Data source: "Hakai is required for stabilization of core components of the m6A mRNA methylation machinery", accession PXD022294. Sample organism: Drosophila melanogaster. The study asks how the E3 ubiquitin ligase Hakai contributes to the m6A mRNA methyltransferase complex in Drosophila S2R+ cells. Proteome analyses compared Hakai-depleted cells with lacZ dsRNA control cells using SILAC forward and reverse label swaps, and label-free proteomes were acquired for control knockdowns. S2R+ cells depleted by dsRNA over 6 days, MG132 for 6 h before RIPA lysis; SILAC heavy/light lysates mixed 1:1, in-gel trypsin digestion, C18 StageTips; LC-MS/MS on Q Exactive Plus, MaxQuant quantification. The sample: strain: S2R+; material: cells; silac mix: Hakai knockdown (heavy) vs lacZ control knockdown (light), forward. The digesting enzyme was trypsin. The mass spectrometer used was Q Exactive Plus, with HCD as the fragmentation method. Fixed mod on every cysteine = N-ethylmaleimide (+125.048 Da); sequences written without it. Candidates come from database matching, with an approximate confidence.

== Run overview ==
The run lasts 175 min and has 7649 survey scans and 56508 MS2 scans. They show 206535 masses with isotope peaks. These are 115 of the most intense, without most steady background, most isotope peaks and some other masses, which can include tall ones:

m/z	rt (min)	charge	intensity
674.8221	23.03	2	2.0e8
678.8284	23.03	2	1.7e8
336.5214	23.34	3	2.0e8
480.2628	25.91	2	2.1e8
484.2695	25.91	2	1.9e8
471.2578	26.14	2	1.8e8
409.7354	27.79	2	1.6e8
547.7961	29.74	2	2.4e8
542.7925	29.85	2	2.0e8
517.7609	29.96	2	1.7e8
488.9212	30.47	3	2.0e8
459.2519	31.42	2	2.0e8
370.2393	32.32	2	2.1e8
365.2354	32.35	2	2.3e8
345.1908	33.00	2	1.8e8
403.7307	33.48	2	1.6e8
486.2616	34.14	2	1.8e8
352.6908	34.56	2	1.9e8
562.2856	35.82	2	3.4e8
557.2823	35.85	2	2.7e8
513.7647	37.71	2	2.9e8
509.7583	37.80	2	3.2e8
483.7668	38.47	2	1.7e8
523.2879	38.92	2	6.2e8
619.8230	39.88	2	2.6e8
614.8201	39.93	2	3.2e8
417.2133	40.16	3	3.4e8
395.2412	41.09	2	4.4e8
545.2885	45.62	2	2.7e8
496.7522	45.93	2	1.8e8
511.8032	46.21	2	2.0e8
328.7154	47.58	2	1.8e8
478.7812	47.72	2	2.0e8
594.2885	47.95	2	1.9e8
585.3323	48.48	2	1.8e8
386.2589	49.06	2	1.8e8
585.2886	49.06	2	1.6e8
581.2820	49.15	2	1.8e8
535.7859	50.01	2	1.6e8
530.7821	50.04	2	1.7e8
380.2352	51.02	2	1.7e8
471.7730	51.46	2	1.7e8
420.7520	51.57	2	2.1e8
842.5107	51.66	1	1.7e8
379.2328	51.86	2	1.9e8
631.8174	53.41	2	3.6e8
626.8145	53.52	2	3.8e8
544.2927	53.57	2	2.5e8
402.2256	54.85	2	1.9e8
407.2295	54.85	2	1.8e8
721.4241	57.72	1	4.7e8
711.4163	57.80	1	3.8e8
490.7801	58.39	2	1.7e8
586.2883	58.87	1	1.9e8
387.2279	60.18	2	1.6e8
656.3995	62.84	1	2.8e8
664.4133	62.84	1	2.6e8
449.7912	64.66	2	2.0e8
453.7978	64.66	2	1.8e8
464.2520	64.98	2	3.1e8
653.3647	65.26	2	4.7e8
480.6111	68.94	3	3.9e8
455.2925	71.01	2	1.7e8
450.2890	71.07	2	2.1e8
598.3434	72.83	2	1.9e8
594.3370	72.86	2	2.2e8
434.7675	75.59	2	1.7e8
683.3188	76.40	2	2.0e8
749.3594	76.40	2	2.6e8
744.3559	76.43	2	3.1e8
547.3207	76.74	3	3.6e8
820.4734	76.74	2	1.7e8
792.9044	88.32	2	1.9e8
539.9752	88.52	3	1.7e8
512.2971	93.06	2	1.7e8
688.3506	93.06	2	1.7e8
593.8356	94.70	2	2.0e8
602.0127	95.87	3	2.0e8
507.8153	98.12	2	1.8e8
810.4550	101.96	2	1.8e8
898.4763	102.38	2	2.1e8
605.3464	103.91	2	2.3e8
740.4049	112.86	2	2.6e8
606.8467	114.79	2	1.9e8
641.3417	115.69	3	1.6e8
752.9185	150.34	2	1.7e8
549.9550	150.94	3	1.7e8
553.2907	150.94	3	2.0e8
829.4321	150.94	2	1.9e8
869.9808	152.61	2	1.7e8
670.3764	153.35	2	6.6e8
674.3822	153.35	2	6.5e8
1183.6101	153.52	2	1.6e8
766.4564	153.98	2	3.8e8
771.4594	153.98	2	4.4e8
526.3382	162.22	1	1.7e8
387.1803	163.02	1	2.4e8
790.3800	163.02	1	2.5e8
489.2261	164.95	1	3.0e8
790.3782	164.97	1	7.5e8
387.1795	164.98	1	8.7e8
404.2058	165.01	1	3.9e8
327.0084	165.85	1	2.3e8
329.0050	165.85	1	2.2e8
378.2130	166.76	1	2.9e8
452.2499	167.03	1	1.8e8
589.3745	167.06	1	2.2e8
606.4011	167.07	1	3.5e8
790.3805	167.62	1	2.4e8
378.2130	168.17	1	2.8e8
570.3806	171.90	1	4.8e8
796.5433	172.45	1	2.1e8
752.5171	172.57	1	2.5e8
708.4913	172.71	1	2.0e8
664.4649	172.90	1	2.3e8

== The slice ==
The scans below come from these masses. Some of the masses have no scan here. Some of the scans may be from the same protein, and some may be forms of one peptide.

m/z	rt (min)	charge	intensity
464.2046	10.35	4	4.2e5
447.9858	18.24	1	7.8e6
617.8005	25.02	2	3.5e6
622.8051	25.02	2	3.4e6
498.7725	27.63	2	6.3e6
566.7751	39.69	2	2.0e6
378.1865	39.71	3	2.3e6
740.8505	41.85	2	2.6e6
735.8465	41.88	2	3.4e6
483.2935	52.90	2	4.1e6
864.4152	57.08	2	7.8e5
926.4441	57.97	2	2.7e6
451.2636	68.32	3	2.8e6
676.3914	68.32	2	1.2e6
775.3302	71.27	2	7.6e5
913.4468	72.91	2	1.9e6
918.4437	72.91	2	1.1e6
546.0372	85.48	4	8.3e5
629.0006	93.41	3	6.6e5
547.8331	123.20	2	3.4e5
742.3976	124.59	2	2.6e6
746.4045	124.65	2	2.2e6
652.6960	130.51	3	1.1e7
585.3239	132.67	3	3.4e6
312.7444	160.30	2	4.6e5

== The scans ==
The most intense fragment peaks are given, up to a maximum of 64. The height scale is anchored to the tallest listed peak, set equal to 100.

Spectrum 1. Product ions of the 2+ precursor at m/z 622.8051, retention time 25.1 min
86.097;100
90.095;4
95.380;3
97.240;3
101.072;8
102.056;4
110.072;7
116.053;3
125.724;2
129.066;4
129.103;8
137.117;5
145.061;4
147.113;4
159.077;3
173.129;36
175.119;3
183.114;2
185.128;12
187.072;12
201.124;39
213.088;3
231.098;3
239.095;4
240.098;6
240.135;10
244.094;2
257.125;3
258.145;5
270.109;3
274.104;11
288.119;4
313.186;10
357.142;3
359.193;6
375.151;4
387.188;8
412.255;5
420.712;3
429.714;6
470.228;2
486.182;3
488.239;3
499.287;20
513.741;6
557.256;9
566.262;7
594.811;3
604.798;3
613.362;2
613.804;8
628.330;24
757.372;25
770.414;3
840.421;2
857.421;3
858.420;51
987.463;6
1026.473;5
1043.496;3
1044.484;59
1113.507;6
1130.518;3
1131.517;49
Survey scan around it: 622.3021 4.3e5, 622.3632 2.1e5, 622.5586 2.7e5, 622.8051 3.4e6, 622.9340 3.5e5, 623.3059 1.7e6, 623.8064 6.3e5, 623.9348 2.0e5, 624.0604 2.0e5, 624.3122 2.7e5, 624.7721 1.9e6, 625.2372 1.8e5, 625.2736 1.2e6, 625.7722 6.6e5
Annotation:
y1	185.128
y2	313.186
y3	412.255
y4	499.287
y5	628.330
y6	757.372
y7	858.420
y7²⁺	429.714
y8	987.463
y9	1044.484
y10	1131.517
y10²⁺	566.262
b2	201.124
b3	258.145
b4	387.188
b5	488.239
y7-H2O²⁺	420.712
y9-H2O	1026.473
y9-H2O²⁺	513.741
y10-H2O	1113.507
y10-H2O²⁺	557.256
b2-H2O	183.114
b3-H2O	240.135
b5-H2O	470.228
a2	173.129
a4	359.193
p-H2O²⁺	613.804
SG internal	145.061
GE-CO internal	159.077
GE internal	187.072
ET-H2O internal	213.088
ET internal	231.098
GET-H2O internal	270.109
SGE internal	274.104
GET internal	288.119
SGET internal	375.151
imm L/I	86.097
imm Q	101.072
imm E	102.056
Interpretation: ISGETEESVQR(+10.01)
Reliability: 0.99
From: Fragile X messenger ribonucleoprotein 1 homolog (Fmr1, Q9NFU0)

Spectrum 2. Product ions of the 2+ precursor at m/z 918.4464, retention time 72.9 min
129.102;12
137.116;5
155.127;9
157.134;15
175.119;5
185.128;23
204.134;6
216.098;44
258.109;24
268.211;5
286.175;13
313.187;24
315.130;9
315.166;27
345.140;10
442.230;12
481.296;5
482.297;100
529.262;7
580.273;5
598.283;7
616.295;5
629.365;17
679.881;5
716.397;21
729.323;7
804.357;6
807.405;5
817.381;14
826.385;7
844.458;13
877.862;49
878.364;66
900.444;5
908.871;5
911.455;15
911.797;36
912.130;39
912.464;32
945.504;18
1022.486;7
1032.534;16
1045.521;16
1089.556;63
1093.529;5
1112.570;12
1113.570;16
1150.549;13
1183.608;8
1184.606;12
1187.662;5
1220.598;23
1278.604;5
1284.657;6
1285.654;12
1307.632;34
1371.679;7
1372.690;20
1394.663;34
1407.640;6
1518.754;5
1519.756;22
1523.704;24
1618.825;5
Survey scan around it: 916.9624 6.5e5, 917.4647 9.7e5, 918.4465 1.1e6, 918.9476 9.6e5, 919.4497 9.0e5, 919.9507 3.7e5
Annotation:
y2	286.175
y4	482.297
y5	629.365
y6	716.397
y7	844.458
y8	945.504
y9	1032.534
y10	1089.556
y11	1220.598
y12	1307.632
y13	1394.663
y14	1523.704
y15²⁺	826.385
b2	185.128
b3	313.187
b4	442.230
b5	529.262
b6	616.295
b8	804.357
y15-H2O²⁺	817.381
b6-H2O	598.283
b7-H2O	729.323
a2	157.134
QS internal	216.098
QE internal	258.109
QES internal	345.140
Interpretation: AIQESSMGSTQSFPVTR(+10.01)
Reliability: 0.99
From: Fragile X messenger ribonucleoprotein 1 homolog (Fmr1, Q9NFU0)

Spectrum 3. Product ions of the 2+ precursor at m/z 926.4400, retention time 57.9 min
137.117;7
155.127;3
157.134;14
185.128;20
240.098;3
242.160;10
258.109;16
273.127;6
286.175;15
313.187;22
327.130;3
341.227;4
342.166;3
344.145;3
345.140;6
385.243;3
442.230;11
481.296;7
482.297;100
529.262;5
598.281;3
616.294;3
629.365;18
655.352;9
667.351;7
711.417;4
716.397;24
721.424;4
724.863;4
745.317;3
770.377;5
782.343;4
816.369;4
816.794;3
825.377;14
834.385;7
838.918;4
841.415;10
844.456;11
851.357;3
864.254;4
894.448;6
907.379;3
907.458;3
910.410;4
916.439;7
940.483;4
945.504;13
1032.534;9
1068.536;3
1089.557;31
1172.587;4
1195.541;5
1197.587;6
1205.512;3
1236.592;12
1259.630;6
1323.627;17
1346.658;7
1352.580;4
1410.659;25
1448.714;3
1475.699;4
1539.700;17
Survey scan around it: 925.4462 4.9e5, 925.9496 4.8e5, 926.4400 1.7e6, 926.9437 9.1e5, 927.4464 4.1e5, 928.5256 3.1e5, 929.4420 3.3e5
Compared with scan 2, the neutral mass is about 15.99 Da heavier. The peaks in common include scan 2's y2, y4, y5, y6, y7, y8, y9 and y10. Shifted by that mass, divided by the ion's charge: scan 2's y11 to 1236.592, y12 to 1323.627, y13 to 1410.659, y14 to 1539.700, y15²⁺ to 834.385.
Annotation:
y2	286.175
y3	385.243
y4	482.297
y5	629.365
y6	716.397
y7	844.456
y8	945.504
y9	1032.534
y10	1089.557
y11	1236.592
y12	1323.627
y13	1410.659
y14	1539.700
y15²⁺	834.385
b2	185.128
b3	313.187
b4	442.230
b5	529.262
b6	616.294
b9	907.379
y11-CH4SO	1172.587
y12-CH4SO	1259.630
y13-CH4SO	1346.658
y14-CH4SO	1475.699
y15-H2O²⁺	825.377
b6-H2O	598.281
b7-H2O	745.317
b12-H2O	1205.512
b13-H2O	1352.580
a2	157.134
p-CH4SO²⁺	894.448
QE-H2O internal	240.098
QE internal	258.109
QES-H2O internal	327.130
QES internal	345.140
Interpretation: AIQESSM(+15.99)GSTQSFPVTR(+10.01)
Reliability: 0.90
From: Fragile X messenger ribonucleoprotein 1 homolog (Fmr1, Q9NFU0)

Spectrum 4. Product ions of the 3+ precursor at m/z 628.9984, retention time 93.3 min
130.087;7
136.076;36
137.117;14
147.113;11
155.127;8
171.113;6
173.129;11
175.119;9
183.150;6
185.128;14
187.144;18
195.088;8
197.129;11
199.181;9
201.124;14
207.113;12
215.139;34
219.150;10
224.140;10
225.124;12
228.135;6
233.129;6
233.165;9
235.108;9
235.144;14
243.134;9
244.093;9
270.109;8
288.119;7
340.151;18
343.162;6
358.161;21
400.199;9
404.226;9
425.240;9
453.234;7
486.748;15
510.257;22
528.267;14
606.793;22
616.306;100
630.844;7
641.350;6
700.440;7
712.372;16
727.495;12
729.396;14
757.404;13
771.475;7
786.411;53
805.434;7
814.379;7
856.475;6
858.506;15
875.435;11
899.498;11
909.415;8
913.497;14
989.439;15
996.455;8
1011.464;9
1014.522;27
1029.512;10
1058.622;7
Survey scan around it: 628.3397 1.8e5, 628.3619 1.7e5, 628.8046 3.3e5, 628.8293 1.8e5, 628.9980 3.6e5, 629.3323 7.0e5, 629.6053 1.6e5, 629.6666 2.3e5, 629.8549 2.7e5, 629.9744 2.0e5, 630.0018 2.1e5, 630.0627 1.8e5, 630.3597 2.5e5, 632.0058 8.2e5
Annotation:
y1	155.127
y6	712.372
y7	875.435
y8²⁺	486.748
y9	1029.512
b3	400.199
b6	757.404
b7	856.475
b8	913.497
y1-H2O	137.117
a2	235.144
imm Y	136.076
Interpretation: VYHPFIVGPYSENLNK(+8.01)
Reliability: 0.90
From: Drosophila dodeca-satellite protein 1 (Dp1, Q9U982)

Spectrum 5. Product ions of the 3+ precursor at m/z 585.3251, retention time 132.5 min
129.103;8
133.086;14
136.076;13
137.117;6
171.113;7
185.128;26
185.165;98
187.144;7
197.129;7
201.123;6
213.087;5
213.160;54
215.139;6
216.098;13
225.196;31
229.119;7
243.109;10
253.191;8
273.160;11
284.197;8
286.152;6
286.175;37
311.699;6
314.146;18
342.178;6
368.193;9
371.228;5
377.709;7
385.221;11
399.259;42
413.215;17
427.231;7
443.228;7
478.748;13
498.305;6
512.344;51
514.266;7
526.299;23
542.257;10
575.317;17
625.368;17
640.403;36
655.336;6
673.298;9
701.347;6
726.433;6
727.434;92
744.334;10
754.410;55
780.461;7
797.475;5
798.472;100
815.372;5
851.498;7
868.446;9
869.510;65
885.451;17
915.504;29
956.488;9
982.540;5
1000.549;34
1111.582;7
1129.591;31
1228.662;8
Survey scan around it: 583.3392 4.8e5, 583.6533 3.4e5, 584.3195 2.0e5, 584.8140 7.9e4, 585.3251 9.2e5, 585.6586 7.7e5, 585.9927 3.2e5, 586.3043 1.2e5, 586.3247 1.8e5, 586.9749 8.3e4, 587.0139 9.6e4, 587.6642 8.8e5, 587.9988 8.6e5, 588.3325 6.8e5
Annotation: none made
Interpretation: unidentified

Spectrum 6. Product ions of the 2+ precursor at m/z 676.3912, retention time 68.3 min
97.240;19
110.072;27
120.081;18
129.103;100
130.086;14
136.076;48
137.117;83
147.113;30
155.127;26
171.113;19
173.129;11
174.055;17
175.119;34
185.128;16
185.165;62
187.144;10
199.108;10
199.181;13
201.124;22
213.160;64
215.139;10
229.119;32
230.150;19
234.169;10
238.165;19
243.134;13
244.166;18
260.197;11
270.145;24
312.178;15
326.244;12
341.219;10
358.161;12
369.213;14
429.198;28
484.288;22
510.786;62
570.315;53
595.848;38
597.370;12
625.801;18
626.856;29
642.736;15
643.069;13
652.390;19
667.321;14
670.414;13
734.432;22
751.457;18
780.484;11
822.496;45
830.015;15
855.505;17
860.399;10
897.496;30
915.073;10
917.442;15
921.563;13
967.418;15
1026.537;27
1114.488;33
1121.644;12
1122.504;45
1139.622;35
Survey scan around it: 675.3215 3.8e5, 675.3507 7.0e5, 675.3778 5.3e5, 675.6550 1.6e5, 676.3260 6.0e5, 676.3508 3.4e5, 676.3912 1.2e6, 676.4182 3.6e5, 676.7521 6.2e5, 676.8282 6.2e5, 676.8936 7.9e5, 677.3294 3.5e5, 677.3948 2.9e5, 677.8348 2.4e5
Annotation:
y1	147.113
y2	260.197
y4	484.288
y5	597.370
y6	734.432
y7	897.496
y8	1026.537
y9	1139.622
y9²⁺	570.315
y10²⁺	626.856
b2	213.160
b3	326.244
y1-H2O	129.103
y1-NH3	130.086
a2	185.165
imm H	110.072
imm Y	136.076
Interpretation: VLLEYHLSHLK
Reliability: 0.99
From: Fragile X messenger ribonucleoprotein 1 homolog (Fmr1, Q9NFU0)

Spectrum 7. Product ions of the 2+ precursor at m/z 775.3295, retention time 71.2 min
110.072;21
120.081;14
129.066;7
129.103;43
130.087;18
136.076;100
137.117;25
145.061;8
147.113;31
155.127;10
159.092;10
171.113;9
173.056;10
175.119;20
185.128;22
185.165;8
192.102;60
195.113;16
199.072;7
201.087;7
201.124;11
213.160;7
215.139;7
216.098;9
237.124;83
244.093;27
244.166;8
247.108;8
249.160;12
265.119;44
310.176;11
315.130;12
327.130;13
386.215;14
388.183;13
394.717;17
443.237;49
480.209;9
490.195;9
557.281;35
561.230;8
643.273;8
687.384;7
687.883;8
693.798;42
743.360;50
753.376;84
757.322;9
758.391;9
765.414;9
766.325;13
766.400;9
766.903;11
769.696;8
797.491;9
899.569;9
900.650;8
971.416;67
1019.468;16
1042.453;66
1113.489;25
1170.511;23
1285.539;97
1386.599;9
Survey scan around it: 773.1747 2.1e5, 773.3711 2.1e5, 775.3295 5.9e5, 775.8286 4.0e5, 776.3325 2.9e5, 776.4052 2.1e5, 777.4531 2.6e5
Annotation:
y1	175.119
y3	386.215
y4	443.237
y5	557.281
y6	743.360
y7	971.416
y8	1042.453
y9	1113.489
y10	1170.511
y11	1285.539
y11²⁺	643.273
y12	1386.599
y12²⁺	693.798
b2	265.119
b2-H2O	247.108
b5-H2O	490.195
b6-H2O	561.230
a2	237.124
p-H2O²⁺	766.325
GA internal	129.066
N(+0.98)G-CO internal	145.061
N(+0.98)G internal	173.056
N(+0.98)GA internal	244.093
N(+0.98)GAA internal	315.130
imm Y	136.076
imm W	159.092
Interpretation: YTN(+0.98)GAACWNGPNR
Reliability: 0.99
From: Glucosidase 2 subunit beta (GCS2beta, Q9VJD1)

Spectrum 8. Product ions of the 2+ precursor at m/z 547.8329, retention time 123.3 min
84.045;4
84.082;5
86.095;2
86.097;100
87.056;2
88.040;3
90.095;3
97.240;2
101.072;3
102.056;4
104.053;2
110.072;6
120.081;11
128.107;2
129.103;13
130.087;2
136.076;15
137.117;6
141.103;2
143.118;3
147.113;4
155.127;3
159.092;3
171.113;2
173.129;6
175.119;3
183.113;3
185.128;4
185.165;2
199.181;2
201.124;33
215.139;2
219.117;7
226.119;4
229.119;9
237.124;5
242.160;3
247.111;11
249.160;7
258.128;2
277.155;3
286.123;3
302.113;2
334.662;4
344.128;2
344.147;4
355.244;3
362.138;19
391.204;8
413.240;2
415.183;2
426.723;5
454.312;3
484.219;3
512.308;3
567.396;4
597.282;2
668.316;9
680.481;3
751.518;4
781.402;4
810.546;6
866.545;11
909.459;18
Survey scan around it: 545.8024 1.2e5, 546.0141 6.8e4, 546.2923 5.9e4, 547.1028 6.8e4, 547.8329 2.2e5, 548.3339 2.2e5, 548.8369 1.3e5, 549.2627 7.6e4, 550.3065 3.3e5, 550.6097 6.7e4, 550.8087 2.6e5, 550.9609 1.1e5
Annotation:
y1	155.127
y2	242.160
y3	355.244
y4	454.312
y5	567.396
y6	680.481
y7	751.518
y8	866.545
b2	229.119
b3	344.147
b4	415.183
y1-H2O	137.117
a1	88.040
a2	201.124
AL internal	185.128
LDAL internal	413.240
imm L/I	86.097
Interpretation: DLDALIVISK(+8.01)
Reliability: 0.98
From: Fragile X messenger ribonucleoprotein 1 homolog (Fmr1, Q9NFU0)

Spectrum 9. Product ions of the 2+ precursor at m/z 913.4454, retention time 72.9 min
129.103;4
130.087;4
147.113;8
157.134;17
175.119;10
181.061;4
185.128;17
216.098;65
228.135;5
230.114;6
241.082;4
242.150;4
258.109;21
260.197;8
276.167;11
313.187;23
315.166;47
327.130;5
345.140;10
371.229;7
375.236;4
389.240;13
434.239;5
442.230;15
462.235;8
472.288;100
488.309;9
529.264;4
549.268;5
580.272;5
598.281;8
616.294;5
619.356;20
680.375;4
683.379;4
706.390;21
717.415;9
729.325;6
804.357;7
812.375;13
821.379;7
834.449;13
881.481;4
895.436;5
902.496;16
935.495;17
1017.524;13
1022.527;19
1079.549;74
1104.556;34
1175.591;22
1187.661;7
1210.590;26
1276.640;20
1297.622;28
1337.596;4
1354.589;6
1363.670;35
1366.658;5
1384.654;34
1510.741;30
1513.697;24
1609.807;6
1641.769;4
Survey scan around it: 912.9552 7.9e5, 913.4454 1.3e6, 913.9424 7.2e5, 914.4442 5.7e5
Against scan 2, this peptide measures about 10.00 Da lighter. Recurring here: that scan's b2, b3, b4, b5, b6 and b8. Moved by the same mass: that scan's y2 to 276.167, y4 to 472.288, y5 to 619.356, y6 to 706.390, y7 to 834.449.
Annotation:
y1	175.119
y2	276.167
y3	375.236
y4	472.288
y5	619.356
y6	706.390
y7	834.449
y8	935.495
y9	1022.527
y10	1079.549
y11	1210.590
y12	1297.622
y13	1384.654
y14	1513.697
y15	1641.769
y15²⁺	821.379
b2	185.128
b3	313.187
b4	442.230
b5	529.264
b6	616.294
b8	804.357
b13	1354.589
y15-H2O²⁺	812.375
b6-H2O	598.281
b7-H2O	729.325
a2	157.134
QS internal	216.098
TQ internal	230.114
IQ internal	242.150
QE internal	258.109
QES-H2O internal	327.130
QES internal	345.140
Interpretation: AIQESSMGSTQSFPVTR
Reliability: 0.99
From: Fragile X messenger ribonucleoprotein 1 homolog (Fmr1, Q9NFU0)

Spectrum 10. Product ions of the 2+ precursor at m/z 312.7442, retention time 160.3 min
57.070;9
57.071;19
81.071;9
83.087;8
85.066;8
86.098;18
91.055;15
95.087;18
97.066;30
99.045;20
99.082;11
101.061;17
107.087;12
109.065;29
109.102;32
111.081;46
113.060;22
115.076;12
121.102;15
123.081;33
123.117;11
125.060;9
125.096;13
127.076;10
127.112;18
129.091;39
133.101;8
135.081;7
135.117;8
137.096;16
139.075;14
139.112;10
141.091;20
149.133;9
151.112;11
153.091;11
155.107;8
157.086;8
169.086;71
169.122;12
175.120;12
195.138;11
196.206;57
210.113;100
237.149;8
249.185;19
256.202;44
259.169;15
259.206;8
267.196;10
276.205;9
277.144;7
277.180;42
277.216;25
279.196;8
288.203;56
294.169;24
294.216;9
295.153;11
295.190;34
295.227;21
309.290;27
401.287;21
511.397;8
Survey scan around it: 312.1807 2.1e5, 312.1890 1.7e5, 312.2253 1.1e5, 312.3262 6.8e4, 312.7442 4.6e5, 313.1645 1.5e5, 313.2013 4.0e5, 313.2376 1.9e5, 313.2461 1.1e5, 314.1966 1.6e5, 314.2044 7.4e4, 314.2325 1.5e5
Annotation: none made
Interpretation: no peptide assigned

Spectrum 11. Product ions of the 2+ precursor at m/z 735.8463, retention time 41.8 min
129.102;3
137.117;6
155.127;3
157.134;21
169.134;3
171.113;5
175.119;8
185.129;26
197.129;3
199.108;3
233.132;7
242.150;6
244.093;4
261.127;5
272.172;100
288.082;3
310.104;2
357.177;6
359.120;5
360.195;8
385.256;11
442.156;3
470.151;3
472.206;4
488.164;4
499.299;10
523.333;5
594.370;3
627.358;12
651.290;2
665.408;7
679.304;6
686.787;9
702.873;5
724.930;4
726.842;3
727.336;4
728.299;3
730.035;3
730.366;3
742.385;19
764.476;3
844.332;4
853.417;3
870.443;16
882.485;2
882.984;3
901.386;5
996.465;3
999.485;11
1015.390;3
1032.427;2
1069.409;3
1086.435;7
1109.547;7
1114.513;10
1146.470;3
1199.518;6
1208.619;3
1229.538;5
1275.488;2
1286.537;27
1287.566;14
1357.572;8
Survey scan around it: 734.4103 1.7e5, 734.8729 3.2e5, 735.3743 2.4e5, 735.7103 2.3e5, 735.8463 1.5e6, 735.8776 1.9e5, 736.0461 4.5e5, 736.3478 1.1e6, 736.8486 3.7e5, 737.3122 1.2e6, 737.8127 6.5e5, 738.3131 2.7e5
Annotation:
y1	175.119
y2	272.172
y3	385.256
y4	499.299
y5	627.358
y6	742.385
y7	870.443
y8	999.485
y9	1114.513
y10	1229.538
y12²⁺	679.304
b2	185.129
b3	242.150
b4	357.177
b5	472.206
b8	844.332
b10	1086.435
b11	1199.518
y7-NH3	853.417
b10-NH3	1069.409
a2	157.134
p-H2O²⁺	726.842
p-NH3²⁺	727.336
QD internal	244.093
GDD internal	288.082
AGDD internal	359.120
DDEQ internal	488.164
Interpretation: IAGDDEQDQNIPR
Reliability: 0.99
From: Fragile X messenger ribonucleoprotein 1 homolog (Fmr1, Q9NFU0)

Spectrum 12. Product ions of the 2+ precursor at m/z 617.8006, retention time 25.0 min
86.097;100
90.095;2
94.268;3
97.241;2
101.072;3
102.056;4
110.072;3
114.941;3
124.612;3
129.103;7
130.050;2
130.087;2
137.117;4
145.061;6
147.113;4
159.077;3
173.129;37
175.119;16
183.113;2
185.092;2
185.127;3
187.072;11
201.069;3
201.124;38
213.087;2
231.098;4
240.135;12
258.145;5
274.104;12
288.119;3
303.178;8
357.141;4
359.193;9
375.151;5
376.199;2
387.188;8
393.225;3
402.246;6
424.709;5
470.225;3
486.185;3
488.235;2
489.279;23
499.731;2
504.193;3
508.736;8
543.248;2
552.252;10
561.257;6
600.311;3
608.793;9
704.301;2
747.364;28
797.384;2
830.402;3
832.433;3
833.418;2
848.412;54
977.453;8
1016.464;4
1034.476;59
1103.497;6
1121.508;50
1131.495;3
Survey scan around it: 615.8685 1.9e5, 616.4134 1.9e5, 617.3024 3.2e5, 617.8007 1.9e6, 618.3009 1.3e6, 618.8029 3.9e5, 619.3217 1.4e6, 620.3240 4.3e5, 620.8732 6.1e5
Relative to scan 1, the neutral mass is about 10.01 Da lighter. Shared peaks include that scan's b2, b3, b4 and b5. Shifted by that mass: scan 1's y1 to 175.119, y2 to 303.178, y3 to 402.246, y4 to 489.279, y6 to 747.364.
Annotation:
y1	175.119
y2	303.178
y3	402.246
y4	489.279
y6	747.364
y7	848.412
y7²⁺	424.709
y8	977.453
y9	1034.476
y10	1121.508
y10²⁺	561.257
b2	201.124
b3	258.145
b4	387.188
b5	488.235
y5-H2O	600.311
y7-H2O	830.402
y9-H2O	1016.464
y9-H2O²⁺	508.736
y10-H2O	1103.497
y10-H2O²⁺	552.252
b2-H2O	183.113
b3-H2O	240.135
b5-H2O	470.225
a2	173.129
a4	359.193
p-H2O²⁺	608.793
SG internal	145.061
GE-CO internal	159.077
GE internal	187.072
ET-H2O internal	213.087
ET internal	231.098
SGE internal	274.104
GET internal	288.119
SGET internal	375.151
imm L/I	86.097
imm Q	101.072
imm E	102.056
Interpretation: ISGETEESVQR
Reliability: 0.99
From: Fragile X messenger ribonucleoprotein 1 homolog (Fmr1, Q9NFU0)

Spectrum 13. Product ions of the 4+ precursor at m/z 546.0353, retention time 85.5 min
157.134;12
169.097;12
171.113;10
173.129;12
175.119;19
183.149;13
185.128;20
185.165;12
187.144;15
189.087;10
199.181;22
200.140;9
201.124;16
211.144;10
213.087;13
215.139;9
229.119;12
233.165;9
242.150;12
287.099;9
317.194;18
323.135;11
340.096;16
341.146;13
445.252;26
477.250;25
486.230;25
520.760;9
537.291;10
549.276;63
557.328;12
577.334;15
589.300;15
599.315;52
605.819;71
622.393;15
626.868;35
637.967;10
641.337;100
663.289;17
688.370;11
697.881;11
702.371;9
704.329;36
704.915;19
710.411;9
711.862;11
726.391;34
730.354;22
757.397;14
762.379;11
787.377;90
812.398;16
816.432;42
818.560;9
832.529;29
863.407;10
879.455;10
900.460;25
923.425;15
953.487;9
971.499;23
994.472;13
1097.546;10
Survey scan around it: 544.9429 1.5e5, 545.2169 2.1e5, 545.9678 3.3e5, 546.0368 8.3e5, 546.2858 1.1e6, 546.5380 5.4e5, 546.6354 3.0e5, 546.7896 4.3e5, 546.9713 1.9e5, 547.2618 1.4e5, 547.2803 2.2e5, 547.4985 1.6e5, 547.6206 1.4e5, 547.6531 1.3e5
Annotation:
y1	175.119
y3	317.194
y4	445.252
y8	816.432
y9	953.487
y9²⁺	477.250
y11	1097.546
y11²⁺	549.276
y12²⁺	605.819
y13²⁺	641.337
y14²⁺	697.881
y15²⁺	726.391
b4	486.230
b5	599.315
b6	730.354
b7	787.377
b8	900.460
b9	971.499
b14²⁺	711.862
b16²⁺	812.398
LA-CO internal	157.134
GL internal	171.113
LA internal	185.128
DL-CO internal	201.124
DL internal	229.119
IQ internal	242.150
Interpretation: VRDDLMGLAIGSHGSNIQAAR
Reliability: 0.99
From: Fragile X messenger ribonucleoprotein 1 homolog (Fmr1, Q9NFU0)

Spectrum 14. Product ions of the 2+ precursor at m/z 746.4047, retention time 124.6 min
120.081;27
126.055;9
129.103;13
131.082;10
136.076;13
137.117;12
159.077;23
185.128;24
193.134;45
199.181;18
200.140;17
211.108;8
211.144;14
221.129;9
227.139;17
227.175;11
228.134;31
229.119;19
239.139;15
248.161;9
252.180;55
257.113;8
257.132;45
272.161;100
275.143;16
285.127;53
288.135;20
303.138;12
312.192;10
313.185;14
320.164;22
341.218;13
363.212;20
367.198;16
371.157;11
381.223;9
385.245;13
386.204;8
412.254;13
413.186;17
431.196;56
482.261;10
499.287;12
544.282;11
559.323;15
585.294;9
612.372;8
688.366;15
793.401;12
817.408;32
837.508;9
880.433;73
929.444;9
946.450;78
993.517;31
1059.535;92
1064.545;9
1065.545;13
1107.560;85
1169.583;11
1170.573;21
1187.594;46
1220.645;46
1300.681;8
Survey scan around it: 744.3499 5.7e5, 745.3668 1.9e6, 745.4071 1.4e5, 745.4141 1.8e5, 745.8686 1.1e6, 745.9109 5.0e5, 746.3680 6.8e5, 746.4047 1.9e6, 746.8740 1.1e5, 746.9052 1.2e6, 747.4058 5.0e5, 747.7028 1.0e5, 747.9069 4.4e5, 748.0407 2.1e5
Annotation:
y2	252.180
y3	381.223
y6	793.401
y7	880.433
y8	993.517
y9	1107.560
y10	1220.645
b2	159.077
b3	272.161
b4	385.245
b5	499.287
b6	612.372
y1-H2O	137.117
y3-H2O	363.212
b5-NH3	482.261
a2	131.082
IIN internal	341.218
AIIN internal	412.254
CAL internal	413.186
Interpretation: SAIINISCALEPK(+8.01)
Reliability: 0.99
From: Glucosidase 2 subunit beta (GCS2beta, Q9VJD1)

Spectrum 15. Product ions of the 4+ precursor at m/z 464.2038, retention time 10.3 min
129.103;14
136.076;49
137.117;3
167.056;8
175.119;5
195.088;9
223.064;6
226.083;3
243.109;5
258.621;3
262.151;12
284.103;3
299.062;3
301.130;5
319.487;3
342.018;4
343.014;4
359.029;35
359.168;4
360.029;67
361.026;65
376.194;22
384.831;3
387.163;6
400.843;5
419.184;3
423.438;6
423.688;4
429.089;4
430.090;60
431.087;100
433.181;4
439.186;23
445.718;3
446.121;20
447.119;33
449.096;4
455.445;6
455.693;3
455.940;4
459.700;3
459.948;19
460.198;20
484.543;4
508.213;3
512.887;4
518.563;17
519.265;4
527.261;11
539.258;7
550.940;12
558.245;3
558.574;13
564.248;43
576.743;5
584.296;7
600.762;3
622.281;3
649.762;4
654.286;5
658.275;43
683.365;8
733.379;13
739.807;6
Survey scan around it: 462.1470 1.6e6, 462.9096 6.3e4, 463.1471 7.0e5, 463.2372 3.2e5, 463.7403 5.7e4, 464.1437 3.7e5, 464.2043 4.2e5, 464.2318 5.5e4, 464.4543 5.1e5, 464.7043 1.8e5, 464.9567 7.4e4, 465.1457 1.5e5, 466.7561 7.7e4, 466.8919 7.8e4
Annotation:
y1	175.119
y2	262.151
y3	376.194
y4	539.258
y5	654.286
y12³⁺	518.563
y13³⁺	564.248
y13⁴⁺	423.438
b2	301.130
b7³⁺	319.487
b9²⁺	600.762
b9³⁺	400.843
b10²⁺	658.275
b10³⁺	439.186
b11²⁺	739.807
y3-NH3	359.168
b10-NH3²⁺	649.762
p-H2O⁴⁺	459.700
p-NH3⁴⁺	459.948
imm Y	136.076
y13⁴⁺ iso1	423.688
p-NH3⁴⁺ iso1	460.198
Interpretation: YHNNRRDEDDYNSR
Reliability: 0.99
From: Fragile X messenger ribonucleoprotein 1 homolog (Fmr1, Q9NFU0)

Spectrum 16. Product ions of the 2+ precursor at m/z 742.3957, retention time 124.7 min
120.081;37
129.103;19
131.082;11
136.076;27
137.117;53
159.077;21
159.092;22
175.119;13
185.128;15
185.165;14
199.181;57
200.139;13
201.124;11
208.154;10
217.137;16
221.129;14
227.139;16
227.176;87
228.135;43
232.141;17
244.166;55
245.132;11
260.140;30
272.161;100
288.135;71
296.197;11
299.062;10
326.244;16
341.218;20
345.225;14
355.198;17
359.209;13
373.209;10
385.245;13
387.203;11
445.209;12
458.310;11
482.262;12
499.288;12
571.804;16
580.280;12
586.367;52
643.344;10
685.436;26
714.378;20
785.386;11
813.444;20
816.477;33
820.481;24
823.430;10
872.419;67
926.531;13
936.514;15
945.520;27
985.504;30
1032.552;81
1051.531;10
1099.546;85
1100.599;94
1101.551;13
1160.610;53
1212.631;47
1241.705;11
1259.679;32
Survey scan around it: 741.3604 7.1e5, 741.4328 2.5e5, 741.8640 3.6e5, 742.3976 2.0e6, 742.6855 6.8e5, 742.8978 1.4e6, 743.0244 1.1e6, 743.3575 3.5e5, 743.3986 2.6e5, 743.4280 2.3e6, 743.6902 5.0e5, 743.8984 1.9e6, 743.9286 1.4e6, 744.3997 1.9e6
Against scan 14, the neutral mass is about 8.02 Da lighter. Recurring here: that scan's b2, b3, b4 and b5. Shifted by that mass: that scan's y2 to 244.166, y3 to 373.209, y6 to 785.386, y7 to 872.419, y8 to 985.504.
Annotation:
y2	244.166
y3	373.209
y6	785.386
y7	872.419
y8	985.504
y9	1099.546
y10	1212.631
b2	159.077
b3	272.161
b4	385.245
b5	499.288
y1-H2O	129.103
y2-NH3	227.139
y3-H2O	355.198
b5-NH3	482.262
a2	131.082
IIN internal	341.218
Interpretation: SAIINISCALEPK
Reliability: 0.99
From: Glucosidase 2 subunit beta (GCS2beta, Q9VJD1)

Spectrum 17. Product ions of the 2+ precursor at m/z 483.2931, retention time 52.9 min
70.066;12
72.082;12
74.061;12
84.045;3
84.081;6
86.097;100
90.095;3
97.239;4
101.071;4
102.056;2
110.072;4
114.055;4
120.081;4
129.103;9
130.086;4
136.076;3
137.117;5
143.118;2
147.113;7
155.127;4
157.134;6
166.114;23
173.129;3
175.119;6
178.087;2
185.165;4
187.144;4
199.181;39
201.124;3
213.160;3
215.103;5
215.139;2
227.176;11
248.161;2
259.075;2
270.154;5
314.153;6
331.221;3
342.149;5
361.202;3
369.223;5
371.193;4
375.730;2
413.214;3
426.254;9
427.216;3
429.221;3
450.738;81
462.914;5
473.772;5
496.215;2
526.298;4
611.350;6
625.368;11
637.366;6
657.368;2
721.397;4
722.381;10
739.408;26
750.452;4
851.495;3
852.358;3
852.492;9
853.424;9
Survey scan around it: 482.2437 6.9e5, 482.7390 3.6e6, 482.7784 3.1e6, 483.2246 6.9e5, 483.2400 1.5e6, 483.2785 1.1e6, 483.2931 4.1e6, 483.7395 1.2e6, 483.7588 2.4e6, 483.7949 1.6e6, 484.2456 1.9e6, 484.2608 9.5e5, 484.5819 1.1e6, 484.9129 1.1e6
Annotation:
y1	155.127
y2	270.154
y3	369.223
y5	611.350
y6	739.408
y7	852.492
b2	227.176
y1-H2O	137.117
y6-H2O	721.397
y6-NH3	722.381
y6-H2O²⁺	361.202
a2	199.181
IV-CO internal	185.165
IV internal	213.160
VD internal	215.103
IQE internal	371.193
imm V	72.082
imm E-H2O	84.045
imm L/I	86.097
imm Q	101.071
imm E	102.056
Interpretation: IIQEIVDK(+8.01)
Reliability: 0.99
From: Fragile X messenger ribonucleoprotein 1 homolog (Fmr1, Q9NFU0)

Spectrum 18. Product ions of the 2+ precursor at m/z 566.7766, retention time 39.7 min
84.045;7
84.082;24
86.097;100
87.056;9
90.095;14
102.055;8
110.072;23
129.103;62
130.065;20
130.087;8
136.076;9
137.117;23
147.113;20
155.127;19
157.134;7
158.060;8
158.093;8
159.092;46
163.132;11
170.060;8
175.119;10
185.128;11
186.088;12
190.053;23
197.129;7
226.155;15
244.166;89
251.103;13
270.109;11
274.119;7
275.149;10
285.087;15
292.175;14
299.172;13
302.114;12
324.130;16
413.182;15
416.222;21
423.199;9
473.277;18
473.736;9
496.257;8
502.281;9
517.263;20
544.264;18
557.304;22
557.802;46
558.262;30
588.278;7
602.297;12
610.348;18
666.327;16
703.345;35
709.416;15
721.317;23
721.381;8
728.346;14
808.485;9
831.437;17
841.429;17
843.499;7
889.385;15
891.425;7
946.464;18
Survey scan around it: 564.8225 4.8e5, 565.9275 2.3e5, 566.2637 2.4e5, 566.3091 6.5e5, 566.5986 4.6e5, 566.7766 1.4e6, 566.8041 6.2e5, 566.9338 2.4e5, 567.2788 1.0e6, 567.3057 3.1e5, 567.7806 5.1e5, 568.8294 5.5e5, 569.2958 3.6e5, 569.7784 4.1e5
Annotation:
y1	147.113
y2	244.166
y5	517.263
y6	703.345
y7	831.437
y7²⁺	416.222
y8	946.464
y8²⁺	473.736
b2	302.114
b7	889.385
y1-H2O	129.103
y1-NH3	130.087
y2-H2O	226.155
b3-NH3	413.182
a2	274.119
p-NH3²⁺	558.262
imm E-H2O	84.045
imm K-NH3	84.082
imm E	102.055
imm W	159.092
Interpretation: WDKWSGEPK
Reliability: 0.99
From: Glucosidase 2 subunit beta (GCS2beta, Q9VJD1)

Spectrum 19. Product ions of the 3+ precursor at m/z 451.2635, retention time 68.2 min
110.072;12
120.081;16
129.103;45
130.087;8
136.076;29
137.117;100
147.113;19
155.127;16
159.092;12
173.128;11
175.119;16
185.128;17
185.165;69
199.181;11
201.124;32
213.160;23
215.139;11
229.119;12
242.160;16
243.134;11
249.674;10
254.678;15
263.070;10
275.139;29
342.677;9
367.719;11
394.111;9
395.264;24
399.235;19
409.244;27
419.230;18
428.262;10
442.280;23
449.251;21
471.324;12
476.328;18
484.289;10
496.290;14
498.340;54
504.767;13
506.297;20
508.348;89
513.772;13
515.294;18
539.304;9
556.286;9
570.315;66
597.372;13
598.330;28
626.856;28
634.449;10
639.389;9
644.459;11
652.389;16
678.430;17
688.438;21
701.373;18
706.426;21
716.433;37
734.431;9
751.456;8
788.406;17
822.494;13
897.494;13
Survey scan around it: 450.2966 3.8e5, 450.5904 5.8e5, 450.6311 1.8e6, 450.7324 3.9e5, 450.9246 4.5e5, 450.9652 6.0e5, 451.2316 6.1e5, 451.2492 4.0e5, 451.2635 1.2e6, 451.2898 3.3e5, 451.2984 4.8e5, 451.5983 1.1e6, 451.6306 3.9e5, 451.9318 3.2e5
Same neutral mass as scan 6, in a different charge state and at about the same time. The peaks in common include scan 6's b2, y1, y4, y5, y6, y7, y9²⁺ and y10²⁺.
Annotation:
y1	147.113
y4	484.289
y5	597.372
y6	734.431
y6²⁺	367.719
y7	897.494
y7²⁺	449.251
y8²⁺	513.772
y9²⁺	570.315
y10²⁺	626.856
b2	213.160
y1-H2O	129.103
y1-NH3	130.087
y8-H2O²⁺	504.767
a2	185.165
imm H	110.072
imm Y	136.076
Interpretation: VLLEYHLSHLK
Reliability: 0.99
From: Fragile X messenger ribonucleoprotein 1 homolog (Fmr1, Q9NFU0)

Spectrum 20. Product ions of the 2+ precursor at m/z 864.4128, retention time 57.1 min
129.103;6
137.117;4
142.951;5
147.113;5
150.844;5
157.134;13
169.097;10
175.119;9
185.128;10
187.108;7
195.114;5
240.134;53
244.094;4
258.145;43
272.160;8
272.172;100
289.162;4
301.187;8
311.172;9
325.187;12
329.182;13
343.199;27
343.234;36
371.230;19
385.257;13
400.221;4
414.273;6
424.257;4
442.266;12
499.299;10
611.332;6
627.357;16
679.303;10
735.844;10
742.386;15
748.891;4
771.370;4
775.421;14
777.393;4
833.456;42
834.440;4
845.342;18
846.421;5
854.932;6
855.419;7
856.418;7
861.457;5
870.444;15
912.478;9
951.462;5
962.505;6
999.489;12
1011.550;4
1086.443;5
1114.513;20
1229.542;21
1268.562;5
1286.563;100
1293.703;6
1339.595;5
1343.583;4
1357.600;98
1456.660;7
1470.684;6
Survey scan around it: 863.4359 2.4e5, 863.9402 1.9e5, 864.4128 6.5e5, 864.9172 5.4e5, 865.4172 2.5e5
Relative to scan 11, this peptide measures about 257.13 Da heavier. Shared peaks include that scan's y3, y4, y5, y6, y7, y8, y9 and y12²⁺. Moved by the same mass: that scan's b2 to 442.266 (b5 here), b10 to 1343.583 (b13 here), b11 to 1456.660 (b14 here).
Annotation:
y1	175.119
y2	272.172
y3	385.257
y4	499.299
y5	627.357
y6	742.386
y7	870.444
y8	999.489
y9	1114.513
y11	1286.563
y12	1357.600
y12²⁺	679.303
y13	1470.684
y13²⁺	735.844
y14²⁺	771.370
b2	187.108
b3	258.145
b4	371.230
b5	442.266
b13	1343.583
b14	1456.660
y11-H2O	1268.562
y12-H2O	1339.595
b2-H2O	169.097
b3-H2O	240.134
b5-H2O	424.257
a4	343.234
a5	414.273
AI-CO internal	157.134
AI internal	185.128
QD internal	244.094
SAI internal	272.160
NIP internal	325.187
SAIA internal	343.199
Interpretation: VSAIAGDDEQDQNIPR
Reliability: 0.99
From: Fragile X messenger ribonucleoprotein 1 homolog (Fmr1, Q9NFU0)

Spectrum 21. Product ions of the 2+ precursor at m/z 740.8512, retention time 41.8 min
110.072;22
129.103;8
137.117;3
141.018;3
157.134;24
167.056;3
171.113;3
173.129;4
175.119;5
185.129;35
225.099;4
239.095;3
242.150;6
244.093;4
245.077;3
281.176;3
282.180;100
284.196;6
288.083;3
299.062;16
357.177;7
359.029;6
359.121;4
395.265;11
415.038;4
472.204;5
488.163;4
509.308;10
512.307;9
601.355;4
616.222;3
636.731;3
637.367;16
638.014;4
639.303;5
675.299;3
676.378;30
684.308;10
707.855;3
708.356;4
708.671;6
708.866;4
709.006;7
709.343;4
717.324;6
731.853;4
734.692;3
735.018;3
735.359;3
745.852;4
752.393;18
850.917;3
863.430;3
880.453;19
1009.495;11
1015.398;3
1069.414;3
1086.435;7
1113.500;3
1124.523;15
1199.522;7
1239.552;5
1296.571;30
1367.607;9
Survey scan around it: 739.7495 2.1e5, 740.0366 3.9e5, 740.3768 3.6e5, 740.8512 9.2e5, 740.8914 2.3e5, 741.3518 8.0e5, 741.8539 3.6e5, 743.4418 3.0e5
Relative to scan 11, this peptide measures about 10.01 Da heavier. Shared peaks include scan 11's b2, b3, b4, b5, b10 and b11. Moved by the same mass: scan 11's y2 to 282.180, y3 to 395.265, y4 to 509.308, y5 to 637.367, y6 to 752.393.
Annotation:
y2	282.180
y3	395.265
y4	509.308
y5	637.367
y6	752.393
y7	880.453
y8	1009.495
y9	1124.523
y10	1239.552
y12	1367.607
y12²⁺	684.308
b2	185.129
b3	242.150
b4	357.177
b5	472.204
b10	1086.435
b11	1199.522
b12	1296.571
y7-NH3	863.430
y12-H2O²⁺	675.299
b10-NH3	1069.414
a2	157.134
QD internal	244.093
DE internal	245.077
GDD internal	288.083
AGDD internal	359.121
DDEQ internal	488.163
Interpretation: IAGDDEQDQNIPR(+10.01)
Reliability: 0.99
From: Fragile X messenger ribonucleoprotein 1 homolog (Fmr1, Q9NFU0)

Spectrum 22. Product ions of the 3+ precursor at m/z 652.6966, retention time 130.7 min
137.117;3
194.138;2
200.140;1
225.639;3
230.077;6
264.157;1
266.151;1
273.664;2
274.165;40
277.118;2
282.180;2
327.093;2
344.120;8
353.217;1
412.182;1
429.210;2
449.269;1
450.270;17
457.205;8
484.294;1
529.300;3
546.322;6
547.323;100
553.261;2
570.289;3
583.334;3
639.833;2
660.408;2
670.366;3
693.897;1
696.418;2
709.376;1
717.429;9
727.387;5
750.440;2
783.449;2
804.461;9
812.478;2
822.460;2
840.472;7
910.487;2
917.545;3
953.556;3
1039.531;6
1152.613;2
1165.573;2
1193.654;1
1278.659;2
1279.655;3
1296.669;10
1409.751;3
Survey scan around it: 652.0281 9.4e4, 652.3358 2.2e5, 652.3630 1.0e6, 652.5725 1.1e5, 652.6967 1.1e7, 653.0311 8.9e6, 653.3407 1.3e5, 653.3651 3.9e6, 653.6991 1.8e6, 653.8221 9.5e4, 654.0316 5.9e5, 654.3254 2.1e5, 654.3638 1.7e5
Annotation: none made
Interpretation: unknown

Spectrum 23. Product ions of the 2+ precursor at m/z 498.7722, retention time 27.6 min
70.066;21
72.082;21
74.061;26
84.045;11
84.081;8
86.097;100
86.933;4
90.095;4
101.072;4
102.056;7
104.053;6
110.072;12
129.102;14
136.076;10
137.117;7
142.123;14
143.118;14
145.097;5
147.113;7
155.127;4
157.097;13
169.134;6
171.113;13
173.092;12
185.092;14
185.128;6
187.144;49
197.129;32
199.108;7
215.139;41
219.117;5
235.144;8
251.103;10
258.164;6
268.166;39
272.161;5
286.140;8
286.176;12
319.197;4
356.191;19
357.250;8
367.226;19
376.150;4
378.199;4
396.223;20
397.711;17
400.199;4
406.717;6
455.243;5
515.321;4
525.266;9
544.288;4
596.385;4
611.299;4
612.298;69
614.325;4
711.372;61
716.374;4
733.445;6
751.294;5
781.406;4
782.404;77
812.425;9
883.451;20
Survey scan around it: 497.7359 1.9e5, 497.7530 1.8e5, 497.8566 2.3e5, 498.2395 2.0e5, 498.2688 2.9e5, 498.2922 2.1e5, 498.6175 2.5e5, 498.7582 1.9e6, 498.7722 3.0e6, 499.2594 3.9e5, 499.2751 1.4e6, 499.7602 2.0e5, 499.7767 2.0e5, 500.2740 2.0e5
Annotation:
y1	185.128
y3	396.223
y4	525.266
y5	612.298
y6	711.372
y6²⁺	356.191
y7	782.404
y8	883.451
b2	215.139
b3	286.176
b2-H2O	197.129
b3-H2O	268.166
a2	187.144
AV-CO internal	143.118
TA-CO internal	145.097
AV internal	171.113
TA internal	173.092
TAV internal	272.161
imm P	70.066
imm V	72.082
imm T	74.061
imm E-H2O	84.045
imm L/I	86.097
imm E	102.056
Interpretation: ITAVSEPNR(+10.01)
Reliability: 0.99
From: Glucosidase 2 subunit beta (GCS2beta, Q9VJD1)

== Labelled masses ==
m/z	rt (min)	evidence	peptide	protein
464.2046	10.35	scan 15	YHNNRRDEDDYNSR	Fmr1
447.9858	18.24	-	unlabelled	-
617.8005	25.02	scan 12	ISGETEESVQR	Fmr1
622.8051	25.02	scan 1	ISGETEESVQR(+10.01)	Fmr1
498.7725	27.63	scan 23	ITAVSEPNR(+10.01)	GCS2beta
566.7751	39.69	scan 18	WDKWSGEPK	GCS2beta
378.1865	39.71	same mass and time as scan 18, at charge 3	WDKWSGEPK	GCS2beta
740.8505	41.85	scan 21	IAGDDEQDQNIPR(+10.01)	Fmr1
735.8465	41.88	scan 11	IAGDDEQDQNIPR	Fmr1
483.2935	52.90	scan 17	IIQEIVDK(+8.01)	Fmr1
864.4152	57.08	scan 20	VSAIAGDDEQDQNIPR	Fmr1
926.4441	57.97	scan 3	AIQESSM(+15.99)GSTQSFPVTR(+10.01)	Fmr1
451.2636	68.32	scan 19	VLLEYHLSHLK	Fmr1
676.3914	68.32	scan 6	VLLEYHLSHLK	Fmr1
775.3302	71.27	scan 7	YTN(+0.98)GAACWNGPNR	GCS2beta
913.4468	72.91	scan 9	AIQESSMGSTQSFPVTR	Fmr1
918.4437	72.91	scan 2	AIQESSMGSTQSFPVTR(+10.01)	Fmr1
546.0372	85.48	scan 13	VRDDLMGLAIGSHGSNIQAAR	Fmr1
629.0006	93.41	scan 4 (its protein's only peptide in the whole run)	VYHPFIVGPYSENLNK(+8.01)	Dp1 (rests on one peptide)
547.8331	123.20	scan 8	DLDALIVISK(+8.01)	Fmr1
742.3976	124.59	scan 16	SAIINISCALEPK	GCS2beta
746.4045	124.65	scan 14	SAIINISCALEPK(+8.01)	GCS2beta
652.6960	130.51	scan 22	unlabelled	-
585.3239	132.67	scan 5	unlabelled	-
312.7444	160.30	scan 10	unlabelled	-

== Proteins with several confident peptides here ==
- Scans 1, 2, 3, 6, 8, 9, 11, 12, 13, 15, 17, 19, 20 and 21: 9 peptides of Fragile X messenger ribonucleoprotein 1 homolog (Fmr1, Q9NFU0). These scans cover residues 166-175, 228-248, 267-277, 306-313, 321-336, 357-367, 385-401 and 446-459 of its 684 residues.
- Scans 7, 14, 16, 18 and 23: 4 peptides of Glucosidase 2 subunit beta (GCS2beta, Q9VJD1). These scans cover residues 470-478 and 485-519 of its 548 residues.